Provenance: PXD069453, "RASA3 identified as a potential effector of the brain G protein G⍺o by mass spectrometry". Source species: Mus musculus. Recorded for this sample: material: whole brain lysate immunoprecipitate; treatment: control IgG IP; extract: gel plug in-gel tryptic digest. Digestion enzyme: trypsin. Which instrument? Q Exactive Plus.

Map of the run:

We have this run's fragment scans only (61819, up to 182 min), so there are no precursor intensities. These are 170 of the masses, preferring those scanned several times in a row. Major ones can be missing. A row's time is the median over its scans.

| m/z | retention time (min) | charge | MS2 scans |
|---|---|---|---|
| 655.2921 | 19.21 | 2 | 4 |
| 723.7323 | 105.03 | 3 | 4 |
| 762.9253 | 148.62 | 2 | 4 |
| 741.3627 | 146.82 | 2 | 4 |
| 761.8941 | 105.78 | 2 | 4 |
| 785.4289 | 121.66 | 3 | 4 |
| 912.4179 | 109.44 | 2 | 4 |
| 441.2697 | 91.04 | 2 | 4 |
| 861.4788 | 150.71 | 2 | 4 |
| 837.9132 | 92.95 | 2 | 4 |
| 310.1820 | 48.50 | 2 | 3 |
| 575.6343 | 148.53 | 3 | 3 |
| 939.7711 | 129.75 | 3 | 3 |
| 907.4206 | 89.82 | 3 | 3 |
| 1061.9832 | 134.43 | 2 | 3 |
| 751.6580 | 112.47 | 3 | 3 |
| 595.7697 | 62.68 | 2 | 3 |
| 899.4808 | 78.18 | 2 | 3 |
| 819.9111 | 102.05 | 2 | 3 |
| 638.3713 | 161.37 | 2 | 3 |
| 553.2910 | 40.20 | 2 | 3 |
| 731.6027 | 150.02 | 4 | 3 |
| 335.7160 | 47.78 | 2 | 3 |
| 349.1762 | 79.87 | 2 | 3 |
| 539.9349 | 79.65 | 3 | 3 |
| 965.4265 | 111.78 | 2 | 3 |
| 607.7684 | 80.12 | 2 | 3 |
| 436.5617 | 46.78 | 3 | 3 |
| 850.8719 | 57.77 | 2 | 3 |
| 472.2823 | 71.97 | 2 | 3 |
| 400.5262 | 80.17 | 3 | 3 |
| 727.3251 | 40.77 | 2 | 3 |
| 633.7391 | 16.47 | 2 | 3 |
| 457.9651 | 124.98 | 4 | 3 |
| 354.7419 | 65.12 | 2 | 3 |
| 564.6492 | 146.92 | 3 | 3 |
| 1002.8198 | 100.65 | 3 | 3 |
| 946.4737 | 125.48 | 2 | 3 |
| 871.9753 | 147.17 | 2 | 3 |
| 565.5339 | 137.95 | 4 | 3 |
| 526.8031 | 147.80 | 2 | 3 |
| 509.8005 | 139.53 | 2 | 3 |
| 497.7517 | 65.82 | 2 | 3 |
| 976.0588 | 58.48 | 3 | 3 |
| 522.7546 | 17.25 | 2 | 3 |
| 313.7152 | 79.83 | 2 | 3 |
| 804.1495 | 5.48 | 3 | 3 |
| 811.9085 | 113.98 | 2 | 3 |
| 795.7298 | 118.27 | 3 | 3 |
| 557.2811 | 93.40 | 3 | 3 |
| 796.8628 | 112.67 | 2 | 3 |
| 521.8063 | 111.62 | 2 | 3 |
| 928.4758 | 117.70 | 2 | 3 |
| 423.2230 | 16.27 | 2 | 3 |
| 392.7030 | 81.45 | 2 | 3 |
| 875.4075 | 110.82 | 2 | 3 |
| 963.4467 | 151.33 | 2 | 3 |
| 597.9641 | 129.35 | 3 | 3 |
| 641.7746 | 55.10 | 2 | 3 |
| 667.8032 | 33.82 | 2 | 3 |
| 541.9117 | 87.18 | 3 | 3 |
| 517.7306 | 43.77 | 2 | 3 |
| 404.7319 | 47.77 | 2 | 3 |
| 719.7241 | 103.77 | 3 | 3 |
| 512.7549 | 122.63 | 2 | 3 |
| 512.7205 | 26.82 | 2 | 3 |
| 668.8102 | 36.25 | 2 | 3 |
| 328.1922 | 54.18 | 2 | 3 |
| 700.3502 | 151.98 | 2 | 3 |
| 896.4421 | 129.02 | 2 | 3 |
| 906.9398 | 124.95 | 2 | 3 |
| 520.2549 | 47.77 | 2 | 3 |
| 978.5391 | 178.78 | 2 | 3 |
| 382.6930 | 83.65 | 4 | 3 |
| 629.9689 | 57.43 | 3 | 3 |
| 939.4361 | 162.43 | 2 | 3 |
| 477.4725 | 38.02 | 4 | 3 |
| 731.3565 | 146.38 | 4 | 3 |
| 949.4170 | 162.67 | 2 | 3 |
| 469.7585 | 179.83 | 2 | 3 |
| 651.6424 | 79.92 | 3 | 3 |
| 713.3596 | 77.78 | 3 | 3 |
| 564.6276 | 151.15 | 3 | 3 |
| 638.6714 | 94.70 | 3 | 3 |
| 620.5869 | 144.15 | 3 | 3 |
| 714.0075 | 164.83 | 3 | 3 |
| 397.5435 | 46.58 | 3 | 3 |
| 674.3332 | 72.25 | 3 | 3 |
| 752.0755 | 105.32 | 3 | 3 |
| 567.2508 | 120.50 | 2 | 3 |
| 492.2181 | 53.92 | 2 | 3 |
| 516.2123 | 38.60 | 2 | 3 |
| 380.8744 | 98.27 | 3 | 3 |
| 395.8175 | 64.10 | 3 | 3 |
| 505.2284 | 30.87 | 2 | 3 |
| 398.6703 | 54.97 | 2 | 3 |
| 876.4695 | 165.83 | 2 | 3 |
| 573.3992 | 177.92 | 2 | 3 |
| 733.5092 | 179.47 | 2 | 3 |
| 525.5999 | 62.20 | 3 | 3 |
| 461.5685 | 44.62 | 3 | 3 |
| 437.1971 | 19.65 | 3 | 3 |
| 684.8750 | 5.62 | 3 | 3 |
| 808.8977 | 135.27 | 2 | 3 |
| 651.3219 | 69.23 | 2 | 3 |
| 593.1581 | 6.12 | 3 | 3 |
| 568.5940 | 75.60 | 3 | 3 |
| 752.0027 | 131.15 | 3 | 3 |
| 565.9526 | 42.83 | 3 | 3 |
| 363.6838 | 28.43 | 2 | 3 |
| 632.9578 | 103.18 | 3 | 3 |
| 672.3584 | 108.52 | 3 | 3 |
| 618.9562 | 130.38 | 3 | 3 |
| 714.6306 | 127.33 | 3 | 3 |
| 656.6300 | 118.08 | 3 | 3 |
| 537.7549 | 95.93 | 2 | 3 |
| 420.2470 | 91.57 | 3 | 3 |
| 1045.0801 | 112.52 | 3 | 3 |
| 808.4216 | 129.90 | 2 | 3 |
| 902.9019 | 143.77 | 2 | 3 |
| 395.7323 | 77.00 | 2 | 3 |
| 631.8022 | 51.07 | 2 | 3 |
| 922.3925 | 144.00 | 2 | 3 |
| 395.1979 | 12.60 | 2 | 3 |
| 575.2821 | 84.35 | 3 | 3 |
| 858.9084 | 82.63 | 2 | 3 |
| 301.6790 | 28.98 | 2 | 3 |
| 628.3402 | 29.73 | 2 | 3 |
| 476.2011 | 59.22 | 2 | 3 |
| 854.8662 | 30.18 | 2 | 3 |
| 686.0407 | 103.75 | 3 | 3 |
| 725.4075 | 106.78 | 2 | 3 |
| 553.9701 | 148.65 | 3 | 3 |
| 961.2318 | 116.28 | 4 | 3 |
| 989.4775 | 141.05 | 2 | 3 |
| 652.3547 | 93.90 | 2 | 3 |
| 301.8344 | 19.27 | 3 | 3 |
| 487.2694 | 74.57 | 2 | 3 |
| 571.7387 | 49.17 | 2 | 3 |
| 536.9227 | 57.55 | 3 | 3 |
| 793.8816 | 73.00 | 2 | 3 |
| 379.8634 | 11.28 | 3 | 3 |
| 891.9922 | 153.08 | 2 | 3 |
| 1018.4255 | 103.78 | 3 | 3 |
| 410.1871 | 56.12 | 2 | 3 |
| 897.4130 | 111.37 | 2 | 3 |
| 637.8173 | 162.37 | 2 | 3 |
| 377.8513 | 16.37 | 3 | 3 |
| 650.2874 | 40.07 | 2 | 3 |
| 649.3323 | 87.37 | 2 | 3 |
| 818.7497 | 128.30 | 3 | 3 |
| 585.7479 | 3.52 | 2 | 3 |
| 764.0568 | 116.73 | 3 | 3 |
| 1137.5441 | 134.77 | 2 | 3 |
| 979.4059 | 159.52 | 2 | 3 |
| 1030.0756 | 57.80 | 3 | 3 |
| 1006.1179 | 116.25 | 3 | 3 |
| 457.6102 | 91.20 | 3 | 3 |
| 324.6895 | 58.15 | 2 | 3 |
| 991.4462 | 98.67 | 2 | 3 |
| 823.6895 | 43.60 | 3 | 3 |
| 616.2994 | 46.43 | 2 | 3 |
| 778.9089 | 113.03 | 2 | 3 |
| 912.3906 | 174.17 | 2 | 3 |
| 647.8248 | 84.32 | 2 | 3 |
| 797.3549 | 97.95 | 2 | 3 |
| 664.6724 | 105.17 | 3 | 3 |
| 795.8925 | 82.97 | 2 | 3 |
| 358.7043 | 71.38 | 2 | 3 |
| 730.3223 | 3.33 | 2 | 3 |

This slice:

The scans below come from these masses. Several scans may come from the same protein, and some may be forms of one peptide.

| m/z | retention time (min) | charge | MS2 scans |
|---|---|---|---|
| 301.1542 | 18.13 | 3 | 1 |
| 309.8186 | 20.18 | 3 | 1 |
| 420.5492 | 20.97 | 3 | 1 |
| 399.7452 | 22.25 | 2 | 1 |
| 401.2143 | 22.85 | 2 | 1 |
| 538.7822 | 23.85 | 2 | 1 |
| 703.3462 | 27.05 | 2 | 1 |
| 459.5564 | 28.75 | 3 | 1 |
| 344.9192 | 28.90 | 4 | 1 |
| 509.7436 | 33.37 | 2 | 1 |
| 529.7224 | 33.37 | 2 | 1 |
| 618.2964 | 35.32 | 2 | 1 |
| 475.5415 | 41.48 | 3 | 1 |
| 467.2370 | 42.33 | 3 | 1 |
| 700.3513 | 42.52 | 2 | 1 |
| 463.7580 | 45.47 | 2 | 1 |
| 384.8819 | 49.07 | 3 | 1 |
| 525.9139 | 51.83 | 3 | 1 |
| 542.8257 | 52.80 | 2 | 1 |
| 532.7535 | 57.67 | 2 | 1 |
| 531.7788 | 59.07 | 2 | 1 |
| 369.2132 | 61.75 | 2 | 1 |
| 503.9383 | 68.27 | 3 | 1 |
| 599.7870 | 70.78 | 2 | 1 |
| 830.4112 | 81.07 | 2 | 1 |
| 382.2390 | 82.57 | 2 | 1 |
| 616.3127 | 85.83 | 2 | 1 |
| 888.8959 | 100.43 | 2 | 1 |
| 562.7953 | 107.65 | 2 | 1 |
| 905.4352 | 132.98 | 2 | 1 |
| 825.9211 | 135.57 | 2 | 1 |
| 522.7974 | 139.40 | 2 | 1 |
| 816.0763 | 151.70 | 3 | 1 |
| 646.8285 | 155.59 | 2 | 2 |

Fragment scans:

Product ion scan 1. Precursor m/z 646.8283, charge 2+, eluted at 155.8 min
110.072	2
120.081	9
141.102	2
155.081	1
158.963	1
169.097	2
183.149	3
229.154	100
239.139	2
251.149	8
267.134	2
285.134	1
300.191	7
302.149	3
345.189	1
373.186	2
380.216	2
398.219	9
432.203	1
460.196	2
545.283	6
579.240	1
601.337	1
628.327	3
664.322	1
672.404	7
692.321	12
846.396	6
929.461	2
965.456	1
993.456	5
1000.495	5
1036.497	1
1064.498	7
Sequence: none found

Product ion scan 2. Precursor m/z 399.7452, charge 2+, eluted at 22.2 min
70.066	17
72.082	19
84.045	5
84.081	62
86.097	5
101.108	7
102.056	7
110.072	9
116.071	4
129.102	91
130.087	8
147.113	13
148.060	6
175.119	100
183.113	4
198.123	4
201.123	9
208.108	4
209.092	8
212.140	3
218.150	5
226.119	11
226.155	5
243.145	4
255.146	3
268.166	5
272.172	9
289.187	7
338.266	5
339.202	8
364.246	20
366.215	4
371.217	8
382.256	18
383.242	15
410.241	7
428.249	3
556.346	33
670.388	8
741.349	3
Sequence: KNPGIAAK
P(correct): 0.99
Alternative assignments: nothing close
Ions assigned:
129.102: y1-H2O
84.081: K-NH3 immonium
556.346: y6
70.066: P immonium
147.113: y1
226.119: b2-NH3
201.123: y2-NH3
670.388: y7
130.087: y1-NH3
339.202: int PGIA
410.241: int PGIAA
101.108: a1
289.187: y3
86.097: L/I immonium
268.166: int PGI
218.150: y2
243.145: b2

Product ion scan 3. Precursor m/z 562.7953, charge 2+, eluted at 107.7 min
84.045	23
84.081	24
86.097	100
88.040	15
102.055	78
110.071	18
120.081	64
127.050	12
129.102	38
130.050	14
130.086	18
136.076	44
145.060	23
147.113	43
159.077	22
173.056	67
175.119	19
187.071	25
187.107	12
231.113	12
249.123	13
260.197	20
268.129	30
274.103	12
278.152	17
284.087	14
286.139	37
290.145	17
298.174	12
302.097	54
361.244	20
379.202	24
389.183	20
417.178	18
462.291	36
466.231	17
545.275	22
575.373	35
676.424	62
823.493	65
Sequence: DGEFTLTTLK
P(correct): 0.99
Alternative assignments: nothing close
Ions assigned:
86.097: L/I immonium
102.055: E immonium
173.056: b2
823.493: y7
120.081: F immonium
676.424: y6
302.097: b3
147.113: y1
129.102: y1-H2O
462.291: y4
575.373: y5
187.071: int GE
84.081: K-NH3 immonium
145.060: a2
84.045: E-H2O immonium
159.077: int GE-CO
361.244: y3
260.197: y2
130.086: y1-NH3
88.040: a1
284.087: b3-H2O
249.123: int FT
274.103: a3
231.113: int FT-H2O

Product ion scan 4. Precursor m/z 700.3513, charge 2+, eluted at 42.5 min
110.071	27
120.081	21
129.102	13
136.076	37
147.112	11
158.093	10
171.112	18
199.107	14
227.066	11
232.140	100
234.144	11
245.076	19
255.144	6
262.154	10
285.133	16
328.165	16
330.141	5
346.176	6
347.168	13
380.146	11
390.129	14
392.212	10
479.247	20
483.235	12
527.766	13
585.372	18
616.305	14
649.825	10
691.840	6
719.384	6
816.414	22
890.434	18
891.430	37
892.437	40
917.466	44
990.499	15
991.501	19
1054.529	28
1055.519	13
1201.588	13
Sequence: TPFHTSLHSGTSK
P(correct): 0.99
Alternative assignments: nothing close
Ions assigned:
917.466: y9
1054.529: y10
110.071: H immonium
816.414: y8
120.081: F immonium
479.247: y5
171.112: a2
285.133: int FH
328.165: b3-H2O
199.107: b2
616.305: y6
1201.588: y11
129.102: y1-H2O
527.766: y10²⁺
483.235: b4
147.112: y1
234.144: y2
392.212: y4
649.825: y12²⁺
346.176: b3
691.840: parent-NH3²⁺

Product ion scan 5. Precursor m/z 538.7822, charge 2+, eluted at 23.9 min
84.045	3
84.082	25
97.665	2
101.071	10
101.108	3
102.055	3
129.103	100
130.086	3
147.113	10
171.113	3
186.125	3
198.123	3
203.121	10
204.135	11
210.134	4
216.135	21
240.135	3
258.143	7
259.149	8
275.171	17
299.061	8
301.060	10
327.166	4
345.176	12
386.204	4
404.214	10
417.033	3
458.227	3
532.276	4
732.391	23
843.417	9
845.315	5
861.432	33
Sequence: SKESLQEAGK
P(correct): 0.99
Alternative assignments: nothing close
Ions assigned:
129.103: y1-H2O
861.432: y8
84.082: K-NH3 immonium
732.391: y7
216.135: b2
275.171: y3
345.176: b3
204.135: y2
147.113: y1
101.071: Q immonium
404.214: y4
843.417: y8-H2O
258.143: y3-NH3
386.204: y4-H2O
532.276: y5
327.166: b3-H2O
84.045: E-H2O immonium
458.227: int ESLQ
198.123: b2-H2O
102.055: E immonium
101.108: K immonium
186.125: y2-H2O
130.086: y1-NH3

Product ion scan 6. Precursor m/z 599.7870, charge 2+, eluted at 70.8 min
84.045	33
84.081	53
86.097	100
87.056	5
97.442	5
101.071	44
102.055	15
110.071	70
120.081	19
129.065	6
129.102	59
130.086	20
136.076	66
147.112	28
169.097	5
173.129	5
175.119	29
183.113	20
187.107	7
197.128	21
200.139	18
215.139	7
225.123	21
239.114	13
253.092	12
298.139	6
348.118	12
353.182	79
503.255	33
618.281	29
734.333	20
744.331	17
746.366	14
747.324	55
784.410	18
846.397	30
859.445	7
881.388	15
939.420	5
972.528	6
Sequence: [Gln->pyro-Glu]-QLQVEDAQER
P(correct): 0.99
Alternative assignments: nothing close
Ions assigned:
86.097: L/I immonium
353.182: b3
747.324: y6
101.071: Q immonium
503.255: y4
84.045: a1
846.397: y7
175.119: y1
618.281: y5
225.123: b2
197.128: a2
102.055: E immonium

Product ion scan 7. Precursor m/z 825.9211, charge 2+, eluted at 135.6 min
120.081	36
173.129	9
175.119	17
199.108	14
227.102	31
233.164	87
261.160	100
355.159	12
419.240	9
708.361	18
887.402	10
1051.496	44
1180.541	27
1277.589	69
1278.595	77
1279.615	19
Sequence: FILPEGASQGMTPFR
P(correct): 0.99
Alternative assignments: nothing close
Ions assigned:
261.160: b2
233.164: a2
1278.595: y12+i
1277.589: y12
1051.496: y10
120.081: F immonium
227.102: int PE
1180.541: y11
175.119: y1
199.108: int TP
355.159: int PEGA
419.240: y3

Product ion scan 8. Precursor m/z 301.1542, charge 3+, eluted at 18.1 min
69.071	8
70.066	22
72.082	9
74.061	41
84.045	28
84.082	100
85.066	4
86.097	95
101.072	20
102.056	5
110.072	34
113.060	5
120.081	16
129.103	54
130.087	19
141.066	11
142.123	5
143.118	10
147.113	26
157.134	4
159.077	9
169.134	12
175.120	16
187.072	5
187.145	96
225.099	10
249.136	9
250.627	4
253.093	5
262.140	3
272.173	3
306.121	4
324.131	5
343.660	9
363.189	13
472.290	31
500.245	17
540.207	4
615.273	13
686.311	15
Sequence: TIADHSEK picked at isotope +1
P(correct): 0.99
Alternative assignments: nothing close
Ions assigned:
84.082: K-NH3 immonium
187.145: a2
86.097: L/I immonium
129.103: y1-H2O
74.061: y1²⁺
110.072: H immonium
84.045: E-H2O immonium
147.113: y1
130.087: y1-NH3
500.245: y4
686.311: y6
615.273: y5
363.189: y3
225.099: int HS
343.660: y6²⁺
159.077: int AD-CO
102.056: E immonium
187.072: int AD
324.131: int ADH
253.093: int DH
250.627: y4²⁺

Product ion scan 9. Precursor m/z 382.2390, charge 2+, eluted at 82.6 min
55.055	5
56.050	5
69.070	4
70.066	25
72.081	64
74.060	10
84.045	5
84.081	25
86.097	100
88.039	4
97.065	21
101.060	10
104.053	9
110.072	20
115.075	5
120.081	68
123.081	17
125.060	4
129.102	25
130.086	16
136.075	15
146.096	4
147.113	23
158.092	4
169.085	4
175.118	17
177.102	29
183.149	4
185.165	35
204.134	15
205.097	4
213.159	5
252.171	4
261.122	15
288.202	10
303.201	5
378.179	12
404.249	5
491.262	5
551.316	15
Sequence: VLFTVGK
P(correct): 0.99
Alternative assignments: nothing close
Ions assigned:
86.097: L/I immonium
120.081: F immonium
72.081: V immonium
185.165: a2
129.102: y1-H2O
84.081: K-NH3 immonium
147.113: y1
130.086: y1-NH3
551.316: y5
204.134: y2
74.060: T immonium
303.201: y3
404.249: y4
213.159: b2

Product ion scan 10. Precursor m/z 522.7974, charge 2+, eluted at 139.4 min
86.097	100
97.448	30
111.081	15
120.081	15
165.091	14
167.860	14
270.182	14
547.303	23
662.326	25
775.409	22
Sequence: VGLLDLMQR
P(correct): 0.90
Alternative assignments: nothing close
Ions assigned:
86.097: L/I immonium
662.326: y5
547.303: y4
775.409: y6
270.182: b3

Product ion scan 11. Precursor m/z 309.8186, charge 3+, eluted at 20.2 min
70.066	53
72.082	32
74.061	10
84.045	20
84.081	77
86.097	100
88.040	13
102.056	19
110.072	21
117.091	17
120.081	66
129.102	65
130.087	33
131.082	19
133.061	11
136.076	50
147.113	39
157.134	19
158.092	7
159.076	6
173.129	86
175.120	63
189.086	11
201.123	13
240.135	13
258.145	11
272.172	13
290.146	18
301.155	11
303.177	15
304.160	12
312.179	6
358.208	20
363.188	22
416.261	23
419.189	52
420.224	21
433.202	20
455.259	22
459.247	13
Sequence: SKDFSSEK
P(correct): 0.75
Alternative assignments: nothing close
Ions assigned:
84.081: K-NH3 immonium
120.081: F immonium
129.102: y1-H2O
147.113: y1
130.087: y1-NH3
363.188: y3
84.045: E-H2O immonium
102.056: E immonium
290.146: y5-H2O²⁺
88.040: D immonium
258.145: y2-H2O
74.061: y1²⁺

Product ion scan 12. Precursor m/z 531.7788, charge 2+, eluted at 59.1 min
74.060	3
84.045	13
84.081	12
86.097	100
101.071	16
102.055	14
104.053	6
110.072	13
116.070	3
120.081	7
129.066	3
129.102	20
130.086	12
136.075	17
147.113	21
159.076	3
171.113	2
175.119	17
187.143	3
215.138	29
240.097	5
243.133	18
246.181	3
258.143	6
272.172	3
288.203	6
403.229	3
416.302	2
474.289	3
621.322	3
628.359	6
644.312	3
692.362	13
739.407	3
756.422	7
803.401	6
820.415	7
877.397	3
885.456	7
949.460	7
Sequence: IEQAM[Oxidation]DLVK
P(correct): 0.99
Alternative assignments: nothing close
Ions assigned:
86.097: L/I immonium
215.138: a2
147.113: y1
129.102: y1-H2O
243.133: b2
101.071: Q immonium
102.055: E immonium
692.362: y6
84.045: E-H2O immonium
130.086: y1-NH3
84.081: K-NH3 immonium
949.460: y8
756.422: y7-CH4SO
820.415: y7
104.053: M immonium
803.401: y7-NH3
628.359: y6-CH4SO
246.181: y2
474.289: y4
621.322: y5

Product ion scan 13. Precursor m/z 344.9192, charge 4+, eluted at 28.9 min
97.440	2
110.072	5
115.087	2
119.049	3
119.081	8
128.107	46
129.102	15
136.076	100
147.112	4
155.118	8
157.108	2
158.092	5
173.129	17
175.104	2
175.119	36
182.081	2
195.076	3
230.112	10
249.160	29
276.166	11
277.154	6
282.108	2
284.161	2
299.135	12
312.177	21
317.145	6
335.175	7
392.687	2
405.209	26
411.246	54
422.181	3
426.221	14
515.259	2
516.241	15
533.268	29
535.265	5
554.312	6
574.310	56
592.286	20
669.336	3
Sequence: TQSIYDDKNHR
P(correct): 0.99
Alternative assignments: nothing close
Ions assigned:
136.076: Y immonium
175.119: y1
312.177: y2
426.221: y3
299.135: b3-H2O
230.112: b2
335.175: y5²⁺
317.145: b3
554.312: y4
158.092: y1-NH3
110.072: H immonium
669.336: y5
392.687: y6²⁺
157.108: y1-H2O

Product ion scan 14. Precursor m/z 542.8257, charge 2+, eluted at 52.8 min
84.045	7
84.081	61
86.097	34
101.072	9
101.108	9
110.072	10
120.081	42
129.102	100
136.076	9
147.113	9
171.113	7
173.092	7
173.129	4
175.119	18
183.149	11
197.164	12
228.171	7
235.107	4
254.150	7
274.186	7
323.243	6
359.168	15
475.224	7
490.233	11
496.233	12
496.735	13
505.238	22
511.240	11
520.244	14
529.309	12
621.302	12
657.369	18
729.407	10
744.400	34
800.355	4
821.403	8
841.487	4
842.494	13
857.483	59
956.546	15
Sequence: KVLSGALSPGR
P(correct): 0.99
Alternative assignments: nothing close
Ions assigned:
84.081: K-NH3 immonium
857.483: y9
744.400: y8
86.097: L/I immonium
657.369: y7
175.119: y1
956.546: y10
529.309: y5
101.108: a1
228.171: b2
323.243: b3-H2O

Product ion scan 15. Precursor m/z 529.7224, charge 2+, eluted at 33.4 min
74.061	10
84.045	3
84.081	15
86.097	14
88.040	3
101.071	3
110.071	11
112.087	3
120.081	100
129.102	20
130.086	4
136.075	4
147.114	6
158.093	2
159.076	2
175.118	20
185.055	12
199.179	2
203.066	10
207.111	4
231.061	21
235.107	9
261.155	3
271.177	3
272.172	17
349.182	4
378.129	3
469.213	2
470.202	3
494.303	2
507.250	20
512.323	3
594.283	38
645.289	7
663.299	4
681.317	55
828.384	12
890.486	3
Sequence: DDFSSGTSSR
P(correct): 0.99
Alternative assignments: nothing close
Ions assigned:
120.081: F immonium
681.317: y7
594.283: y6
231.061: b2
175.118: y1
507.250: y5
828.384: y8
203.066: a2
74.061: T immonium
235.107: int FS
349.182: y3
207.111: int FS-CO
663.299: y7-H2O
88.040: a1
378.129: b3
112.087: R-NH3 immonium
159.076: int GT
158.093: y1-NH3

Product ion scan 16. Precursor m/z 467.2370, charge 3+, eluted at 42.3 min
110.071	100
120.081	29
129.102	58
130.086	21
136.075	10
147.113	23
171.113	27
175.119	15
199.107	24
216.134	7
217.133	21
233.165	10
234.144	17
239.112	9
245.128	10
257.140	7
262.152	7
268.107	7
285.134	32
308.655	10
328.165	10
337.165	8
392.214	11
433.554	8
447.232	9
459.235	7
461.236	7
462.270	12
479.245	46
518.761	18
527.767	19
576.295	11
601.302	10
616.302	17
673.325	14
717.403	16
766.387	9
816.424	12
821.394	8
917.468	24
The same neutral mass as scan 4, at another charge and at about the same time. Recurring here: that scan's y1, y2, y4, y5, y6, y8, y9 and y10²⁺.
Sequence: TPFHTSLHSGTSK
P(correct): 0.99
Alternative assignments: nothing close
Ions assigned:
110.071: H immonium
129.102: y1-H2O
479.245: y5
285.134: int FH
120.081: F immonium
171.113: a2
917.468: y9
199.107: b2
147.113: y1
130.086: y1-NH3
217.133: int PF-CO
527.767: y10²⁺
518.761: y10-H2O²⁺
616.302: y6
234.144: y2
816.424: y8
392.214: y4
601.302: y11²⁺
308.655: y6²⁺
328.165: b3-H2O
245.128: int PF
766.387: b7-H2O
239.112: int HT
433.554: y12³⁺
216.134: y2-H2O
459.235: y9²⁺
461.236: b8²⁺
257.140: int FH-CO

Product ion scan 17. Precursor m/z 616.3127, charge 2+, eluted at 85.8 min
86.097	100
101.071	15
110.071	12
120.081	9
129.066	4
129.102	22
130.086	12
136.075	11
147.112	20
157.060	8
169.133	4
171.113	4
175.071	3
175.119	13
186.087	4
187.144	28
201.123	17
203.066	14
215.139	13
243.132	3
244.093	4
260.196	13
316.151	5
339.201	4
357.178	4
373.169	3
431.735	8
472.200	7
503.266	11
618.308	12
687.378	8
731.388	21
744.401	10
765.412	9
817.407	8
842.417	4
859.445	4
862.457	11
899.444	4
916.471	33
Sequence: SDLGQLDNEIK
P(correct): 0.99
Alternative assignments: nothing close
Ions assigned:
86.097: L/I immonium
916.471: y8
129.102: y1-H2O
731.388: y6
147.112: y1
101.071: Q immonium
203.066: b2
215.139: int EI-CO
260.196: y2
130.086: y1-NH3
618.308: y5
472.200: int LDNE
316.151: b3
357.178: int QLD
859.445: y7
171.113: int LG
899.444: y8-NH3
842.417: y7-NH3
186.087: int GQ
244.093: int NE
243.132: int EI
175.071: a2
373.169: b4

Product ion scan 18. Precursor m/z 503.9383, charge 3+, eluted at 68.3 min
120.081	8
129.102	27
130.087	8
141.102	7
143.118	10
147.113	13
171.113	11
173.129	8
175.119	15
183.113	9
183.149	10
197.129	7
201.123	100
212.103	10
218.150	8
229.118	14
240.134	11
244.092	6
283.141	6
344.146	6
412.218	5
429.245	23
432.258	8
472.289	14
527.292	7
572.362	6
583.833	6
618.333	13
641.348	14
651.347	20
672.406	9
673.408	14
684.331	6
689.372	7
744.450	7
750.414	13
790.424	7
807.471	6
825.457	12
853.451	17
Sequence: DLDINRPGTVPNAK
P(correct): 0.90
Alternative assignments: nothing close
Ions assigned:
201.123: a2
129.102: y1-H2O
429.245: y4
229.118: b2
641.348: y12²⁺
147.113: y1
212.103: int PN
218.150: y2
130.087: y1-NH3
689.372: y13-NH3²⁺
527.292: y10²⁺
197.129: int VP
283.141: int PNA
344.146: b3
583.833: y11²⁺
412.218: y4-NH3

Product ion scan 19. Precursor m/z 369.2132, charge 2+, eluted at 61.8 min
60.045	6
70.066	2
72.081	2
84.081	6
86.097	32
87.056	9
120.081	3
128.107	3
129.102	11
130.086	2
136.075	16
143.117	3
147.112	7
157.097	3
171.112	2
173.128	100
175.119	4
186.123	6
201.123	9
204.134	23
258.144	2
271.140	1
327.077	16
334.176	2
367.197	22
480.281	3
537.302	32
Sequence: SLGLYGK
P(correct): 0.99
Alternative assignments: nothing close
Ions assigned:
173.128: a2
86.097: L/I immonium
537.302: y5
204.134: y2
367.197: y3
136.075: Y immonium
129.102: y1-H2O
201.123: b2
147.112: y1
60.045: a1
84.081: K-NH3 immonium
186.123: y2-H2O
143.117: int LG-CO
480.281: y4
171.112: int LG
258.144: b3
130.086: y1-NH3
334.176: int GLY

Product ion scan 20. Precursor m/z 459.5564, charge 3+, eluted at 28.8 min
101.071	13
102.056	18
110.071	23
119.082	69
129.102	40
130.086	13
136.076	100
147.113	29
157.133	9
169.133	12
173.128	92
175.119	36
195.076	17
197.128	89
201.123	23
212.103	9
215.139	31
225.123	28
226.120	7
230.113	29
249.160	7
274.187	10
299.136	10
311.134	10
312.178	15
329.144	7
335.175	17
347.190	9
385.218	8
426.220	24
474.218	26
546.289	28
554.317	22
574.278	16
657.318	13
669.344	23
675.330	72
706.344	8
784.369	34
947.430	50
Same neutral mass as scan 13, in a different charge state and at about the same time. The peaks in common include that scan's b2, y1, y2, y3, y4, y5 and y5²⁺.
Sequence: TQSIYDDKNHR
P(correct): 0.99
Alternative assignments: nothing close
Ions assigned:
136.076: Y immonium
947.430: y7
175.119: y1
784.369: y6
230.113: b2
474.218: y7²⁺
426.220: y3
110.071: H immonium
669.344: y5
554.317: y4
335.175: y5²⁺
574.278: y9²⁺
312.178: y2
101.071: Q immonium
299.136: b3-H2O
212.103: b2-H2O

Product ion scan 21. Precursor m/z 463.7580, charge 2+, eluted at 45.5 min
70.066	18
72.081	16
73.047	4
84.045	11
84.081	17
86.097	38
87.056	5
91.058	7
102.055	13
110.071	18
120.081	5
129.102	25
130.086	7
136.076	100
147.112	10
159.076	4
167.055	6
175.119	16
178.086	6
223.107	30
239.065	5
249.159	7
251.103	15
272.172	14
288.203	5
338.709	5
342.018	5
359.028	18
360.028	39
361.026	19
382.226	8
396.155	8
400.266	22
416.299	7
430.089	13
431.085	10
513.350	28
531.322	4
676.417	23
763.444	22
Sequence: YSYLKPR
P(correct): 0.99
Alternative assignments: nothing close
Ions assigned:
136.076: Y immonium
86.097: L/I immonium
223.107: a2
513.350: y4
676.417: y5
400.266: y3
763.444: y6
70.066: P immonium
84.081: K-NH3 immonium
175.119: y1
251.103: b2
272.172: y2
382.226: y6²⁺
396.155: b3-H2O
338.709: y5²⁺

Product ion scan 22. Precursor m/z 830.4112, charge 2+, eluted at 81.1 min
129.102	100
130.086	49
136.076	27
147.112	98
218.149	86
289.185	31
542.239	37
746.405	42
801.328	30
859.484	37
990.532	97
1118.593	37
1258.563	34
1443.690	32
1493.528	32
Sequence: EFQHQMLASGELAAK
P(correct): 0.99
Alternative assignments: nothing close
Ions assigned:
129.102: y1-H2O
147.112: y1
990.532: y10
218.149: y2
130.086: y1-NH3
746.405: y8
859.484: y9
542.239: b4
1118.593: y11
1258.563: b11
289.185: y3
801.328: b6

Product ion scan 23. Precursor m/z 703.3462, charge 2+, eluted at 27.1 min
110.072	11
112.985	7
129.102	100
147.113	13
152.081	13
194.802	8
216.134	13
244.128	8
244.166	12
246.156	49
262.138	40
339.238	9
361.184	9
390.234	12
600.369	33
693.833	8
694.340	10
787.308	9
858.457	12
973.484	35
Sequence: no peptide assigned

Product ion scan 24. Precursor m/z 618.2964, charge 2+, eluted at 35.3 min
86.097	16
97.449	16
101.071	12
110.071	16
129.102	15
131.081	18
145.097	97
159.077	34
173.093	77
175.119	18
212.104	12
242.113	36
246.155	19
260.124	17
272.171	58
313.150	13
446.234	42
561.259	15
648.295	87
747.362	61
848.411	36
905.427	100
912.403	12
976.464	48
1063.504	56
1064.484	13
Sequence: TASAGTVSDAEAR
P(correct): 0.99
Alternative assignments: nothing close
Ions assigned:
905.427: y9
145.097: a2
648.295: y6
173.093: b2
747.362: y7
1063.504: y11
976.464: y10
446.234: y4
242.113: b3-H2O
848.411: y8
159.077: int AS
246.155: y2
175.119: y1
131.081: int AS-CO
260.124: b3
561.259: y5
313.150: b4-H2O

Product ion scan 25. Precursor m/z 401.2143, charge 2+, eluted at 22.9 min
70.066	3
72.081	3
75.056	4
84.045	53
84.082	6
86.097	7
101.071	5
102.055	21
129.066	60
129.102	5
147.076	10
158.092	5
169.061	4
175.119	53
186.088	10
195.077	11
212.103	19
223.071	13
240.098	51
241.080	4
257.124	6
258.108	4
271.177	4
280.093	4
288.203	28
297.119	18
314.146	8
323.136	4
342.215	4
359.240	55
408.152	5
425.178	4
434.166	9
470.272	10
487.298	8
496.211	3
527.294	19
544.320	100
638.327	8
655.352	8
Sequence: EQGQALR
P(correct): 0.99
Alternative assignments: nothing close
Ions assigned:
544.320: y5
359.240: y3
175.119: y1
84.045: E-H2O immonium
240.098: b2-H2O
288.203: y2
102.055: a1
527.294: y5-NH3
297.119: b3-H2O
186.088: int QG
470.272: y4-NH3
487.298: y4
314.146: int QGQ
655.352: y6-NH3
86.097: L/I immonium
257.124: int GQA
158.092: y1-NH3
101.071: Q immonium
241.080: b2-NH3
271.177: y2-NH3
342.215: y3-NH3
425.178: b4-H2O
258.108: b2
496.211: b5-H2O

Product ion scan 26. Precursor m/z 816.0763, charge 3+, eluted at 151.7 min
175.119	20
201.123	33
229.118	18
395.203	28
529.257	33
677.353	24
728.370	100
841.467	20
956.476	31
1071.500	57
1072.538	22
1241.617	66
Sequence: DLTQAPPPSGLQGLDDIGYIGYR
P(correct): 0.90
Alternative assignments: nothing close
Ions assigned:
728.370: y6
1241.617: y11
1071.500: y9
529.257: b5
201.123: a2
956.476: y8
395.203: y3
841.467: y7
175.119: y1
229.118: b2

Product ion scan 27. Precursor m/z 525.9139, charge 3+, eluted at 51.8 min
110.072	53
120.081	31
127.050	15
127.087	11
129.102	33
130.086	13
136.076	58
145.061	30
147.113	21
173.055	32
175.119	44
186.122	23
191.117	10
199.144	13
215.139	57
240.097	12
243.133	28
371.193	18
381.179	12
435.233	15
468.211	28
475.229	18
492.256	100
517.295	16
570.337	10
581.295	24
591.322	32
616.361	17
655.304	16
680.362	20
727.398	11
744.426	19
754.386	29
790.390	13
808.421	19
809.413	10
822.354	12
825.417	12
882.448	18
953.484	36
Sequence: DGGGAQHAQYVGPYR
P(correct): 0.99
Alternative assignments: nothing close
Ions assigned:
492.256: y4
136.076: Y immonium
110.072: H immonium
175.119: y1
953.484: y8
173.055: b2
591.322: y5
145.061: a2
754.386: y6
882.448: y7
475.229: y4-NH3
435.233: y3
822.354: b9

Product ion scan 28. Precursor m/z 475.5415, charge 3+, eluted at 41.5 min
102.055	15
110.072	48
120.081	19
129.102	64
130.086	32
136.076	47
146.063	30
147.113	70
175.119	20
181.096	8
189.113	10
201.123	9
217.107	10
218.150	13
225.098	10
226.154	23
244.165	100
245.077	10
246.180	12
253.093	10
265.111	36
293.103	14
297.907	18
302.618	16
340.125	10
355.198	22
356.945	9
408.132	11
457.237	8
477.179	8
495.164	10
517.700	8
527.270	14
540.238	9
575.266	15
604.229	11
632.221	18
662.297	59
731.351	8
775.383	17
Sequence: [Acetyl]-MHDSHLSSDEPK
P(correct): 0.40
Alternative assignments: nothing close
Ions assigned:
244.165: y2
147.113: y1
129.102: y1-H2O
662.297: y6
110.072: H immonium
130.086: y1-NH3
146.063: a1
226.154: y2-H2O
355.198: y3-H2O
632.221: b5-H2O
775.383: y7
575.266: y5
102.055: E immonium
293.103: b2-H2O
408.132: b3-H2O
225.098: int SH
245.077: int DE
340.125: int HDS
495.164: b4-H2O
253.093: int HD
201.123: int LS
517.700: b9-H2O²⁺

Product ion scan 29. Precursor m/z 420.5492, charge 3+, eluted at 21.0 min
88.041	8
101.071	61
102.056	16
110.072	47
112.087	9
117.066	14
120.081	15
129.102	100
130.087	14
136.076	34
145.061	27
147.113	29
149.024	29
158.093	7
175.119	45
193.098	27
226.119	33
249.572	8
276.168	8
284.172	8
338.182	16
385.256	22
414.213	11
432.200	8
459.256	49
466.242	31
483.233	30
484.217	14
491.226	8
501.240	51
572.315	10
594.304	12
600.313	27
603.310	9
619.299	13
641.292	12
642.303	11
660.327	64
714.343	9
Sequence: QRESVGGSPQSK
P(correct): 0.99
Alternative assignments: nothing close
Ions assigned:
129.102: y1-H2O
660.327: y7
101.071: a1
501.240: b4
459.256: y4
483.233: b4-H2O
147.113: y1
600.313: b5
102.056: E immonium
484.217: b4-NH3
130.087: y1-NH3
414.213: b3
572.315: a5
603.310: y6
112.087: R-NH3 immonium
714.343: b7

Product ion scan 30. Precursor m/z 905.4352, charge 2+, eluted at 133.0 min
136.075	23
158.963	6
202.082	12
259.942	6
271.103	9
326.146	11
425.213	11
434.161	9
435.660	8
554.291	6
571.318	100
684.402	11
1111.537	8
Sequence: not identified

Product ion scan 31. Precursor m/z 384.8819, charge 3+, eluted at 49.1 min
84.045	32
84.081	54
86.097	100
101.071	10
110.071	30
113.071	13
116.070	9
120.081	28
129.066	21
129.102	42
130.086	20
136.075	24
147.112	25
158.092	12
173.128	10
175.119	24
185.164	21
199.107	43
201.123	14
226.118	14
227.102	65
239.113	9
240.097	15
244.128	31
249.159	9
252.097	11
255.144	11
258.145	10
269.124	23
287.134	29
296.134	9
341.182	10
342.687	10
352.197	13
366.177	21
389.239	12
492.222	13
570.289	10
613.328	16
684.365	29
Sequence: QQLVASHLEK
P(correct): 0.90
Alternative assignments: nothing close
Ions assigned:
86.097: L/I immonium
84.081: K-NH3 immonium
129.102: y1-H2O
84.045: E-H2O immonium
110.071: H immonium
684.365: y6
147.112: y1
130.086: y1-NH3
613.328: y5
240.097: b2-NH3
352.197: b3-H2O
389.239: y3
342.687: y6²⁺
258.145: y2-H2O
101.071: a1
239.113: b2-H2O
296.134: int ASH

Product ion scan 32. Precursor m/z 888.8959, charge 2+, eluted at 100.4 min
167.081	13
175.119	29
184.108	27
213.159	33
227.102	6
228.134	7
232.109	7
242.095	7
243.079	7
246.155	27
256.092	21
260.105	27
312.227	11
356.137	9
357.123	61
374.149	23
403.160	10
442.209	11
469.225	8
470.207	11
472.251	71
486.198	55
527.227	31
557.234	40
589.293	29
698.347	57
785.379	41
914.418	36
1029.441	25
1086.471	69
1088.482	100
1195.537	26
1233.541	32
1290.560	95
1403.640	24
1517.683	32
Sequence: QMNLGFGDESPEPEAR
P(correct): 0.99
Alternative assignments: nothing close
Ions assigned:
1290.560: y12
472.251: y4
1086.471: y10
357.123: b3-NH3
698.347: y6
785.379: y7
914.418: y8
1517.683: y14
1233.541: y11
527.227: b5-NH3
175.119: y1
260.105: b2
246.155: y2
1029.441: y9
1403.640: y13
374.149: b3
470.207: b4-NH3
356.137: b3-H2O
469.225: b4-H2O
232.109: a2
228.134: int NL
243.079: b2-NH3
242.095: b2-H2O
227.102: int PE

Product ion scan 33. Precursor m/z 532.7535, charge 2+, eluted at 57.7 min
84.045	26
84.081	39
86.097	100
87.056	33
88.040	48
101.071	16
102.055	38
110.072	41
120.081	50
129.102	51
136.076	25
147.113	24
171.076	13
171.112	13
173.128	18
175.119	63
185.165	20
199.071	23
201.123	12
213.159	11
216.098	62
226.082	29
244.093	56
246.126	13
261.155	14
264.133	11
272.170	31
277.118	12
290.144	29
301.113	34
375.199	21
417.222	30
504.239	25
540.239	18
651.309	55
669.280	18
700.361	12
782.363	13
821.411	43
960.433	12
Sequence: NEGLFENNK
P(correct): 0.99
Alternative assignments: nothing close
Ions assigned:
86.097: L/I immonium
216.098: a2
244.093: b2
651.309: y5
129.102: y1-H2O
120.081: F immonium
821.411: y7
84.081: K-NH3 immonium
102.055: E immonium
301.113: b3
87.056: a1
226.082: b2-H2O
84.045: E-H2O immonium
504.239: y4
147.113: y1
375.199: y3
261.155: y2
171.112: int GL
277.118: int FE

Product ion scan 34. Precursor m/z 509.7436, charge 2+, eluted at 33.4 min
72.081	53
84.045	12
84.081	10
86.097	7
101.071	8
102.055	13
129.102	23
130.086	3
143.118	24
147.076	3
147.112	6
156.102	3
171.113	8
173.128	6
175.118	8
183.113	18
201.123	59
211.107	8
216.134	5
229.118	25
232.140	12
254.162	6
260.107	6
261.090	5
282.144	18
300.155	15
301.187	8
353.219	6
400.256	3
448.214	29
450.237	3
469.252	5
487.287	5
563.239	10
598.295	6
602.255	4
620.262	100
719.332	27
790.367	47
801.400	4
Sequence: EVAVGDSEGR
P(correct): 0.99
Alternative assignments: nothing close
Ions assigned:
620.262: y6
201.123: a2
72.081: V immonium
790.367: y8
448.214: y4
719.332: y7
229.118: b2
143.118: int VA-CO
282.144: b3-H2O
300.155: b3
102.055: a1
84.045: E-H2O immonium
232.140: y2
563.239: y5
171.113: int VA
211.107: b2-H2O
175.118: y1
602.255: y6-H2O

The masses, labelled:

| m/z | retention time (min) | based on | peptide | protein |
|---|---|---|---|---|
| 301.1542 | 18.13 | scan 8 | TIADHSEK picked at isotope +1 | Arhgap23 |
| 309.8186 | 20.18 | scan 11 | SKDFSSEK (uncertain) | Slc16a1, if the peptide is right |
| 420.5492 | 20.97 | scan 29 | QRESVGGSPQSK | Dmtn |
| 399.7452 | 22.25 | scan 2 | KNPGIAAK | Pakap |
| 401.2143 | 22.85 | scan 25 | EQGQALR | Slc1a3 |
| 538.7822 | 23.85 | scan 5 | SKESLQEAGK | Slc16a1 |
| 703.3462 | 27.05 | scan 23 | unlabelled | - |
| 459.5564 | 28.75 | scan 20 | TQSIYDDKNHR | Slc1a2 |
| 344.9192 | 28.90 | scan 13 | TQSIYDDKNHR | Slc1a2 |
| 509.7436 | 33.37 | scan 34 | EVAVGDSEGR | Dync1i1 |
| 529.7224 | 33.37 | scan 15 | DDFSSGTSSR | Gpd2 |
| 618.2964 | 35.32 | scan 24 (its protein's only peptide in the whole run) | TASAGTVSDAEAR | Raph1 (rests on one peptide) |
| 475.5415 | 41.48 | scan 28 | [Acetyl]-MHDSHLSSDEPK (only a guess) | Slc1a2, if the peptide is right |
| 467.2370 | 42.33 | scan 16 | TPFHTSLHSGTSK | Dmtn |
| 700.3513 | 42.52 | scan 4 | TPFHTSLHSGTSK | Dmtn |
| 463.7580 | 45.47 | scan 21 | YSYLKPR | Atp5me |
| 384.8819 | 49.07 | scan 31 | QQLVASHLEK | Dctn2 |
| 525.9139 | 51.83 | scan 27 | DGGGAQHAQYVGPYR | Brsk2 |
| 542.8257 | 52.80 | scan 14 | KVLSGALSPGR | Mmaa |
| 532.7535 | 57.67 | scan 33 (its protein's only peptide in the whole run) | NEGLFENNK | Morn4 (rests on one peptide) |
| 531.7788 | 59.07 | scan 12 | IEQAM[Oxidation]DLVK | Tsc22d4 (or a close relative) |
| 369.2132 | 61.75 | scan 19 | SLGLYGK | Gstp1 (or a close relative) |
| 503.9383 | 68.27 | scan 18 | DLDINRPGTVPNAK | Ndrg4 |
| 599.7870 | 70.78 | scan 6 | [Gln->pyro-Glu]-QLQVEDAQER | Shank3 |
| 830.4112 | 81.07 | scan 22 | EFQHQMLASGELAAK | Mmaa |
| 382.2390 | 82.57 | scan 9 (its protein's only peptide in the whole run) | VLFTVGK | Tcaf1 (rests on one peptide) |
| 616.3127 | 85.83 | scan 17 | SDLGQLDNEIK | Macf1 |
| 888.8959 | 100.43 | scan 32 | QMNLGFGDESPEPEAR | Arhgap23 |
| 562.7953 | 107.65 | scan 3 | DGEFTLTTLK | Pakap |
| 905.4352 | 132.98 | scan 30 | unlabelled | - |
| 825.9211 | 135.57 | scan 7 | FILPEGASQGMTPFR | Macf1 |
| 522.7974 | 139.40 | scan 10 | VGLLDLMQR | Macf1 |
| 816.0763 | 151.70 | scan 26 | DLTQAPPPSGLQGLDDIGYIGYR | Arhgap23 |
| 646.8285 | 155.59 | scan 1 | unlabelled | - |

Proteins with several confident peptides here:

- Scans 2 and 3: 2 peptides of PALM2-AKAP2 fusion protein (Pakap, O54931). These scans cover residues 361-370 and 429-436 of its 1089 residues.
- Scans 4, 16 and 29: 2 peptides of Dematin (Dmtn, Q9WV69). These scans cover residues 149-160 and 274-286 of its 405 residues.
- Scans 7, 10 and 17: 3 peptides of Microtubule-actin cross-linking factor 1, isoforms 1/2/3/4 (Macf1, Q9QXZ0). These scans cover residues 1713-1721, 4695-4705 and 7168-7182 of its 7354 residues.
- Scans 8, 26 and 32: 3 peptides of Rho GTPase-activating protein 23 (Arhgap23, Q69ZH9). These scans cover residues 396-418, 506-521 and 1037-1044 of its 1483 residues.
- Scans 14 and 22: 2 peptides of Methylmalonic aciduria type A homolog, mitochondrial (Mmaa, Q8C7H1). These scans cover residues 341-355 and 392-402 of its 415 residues.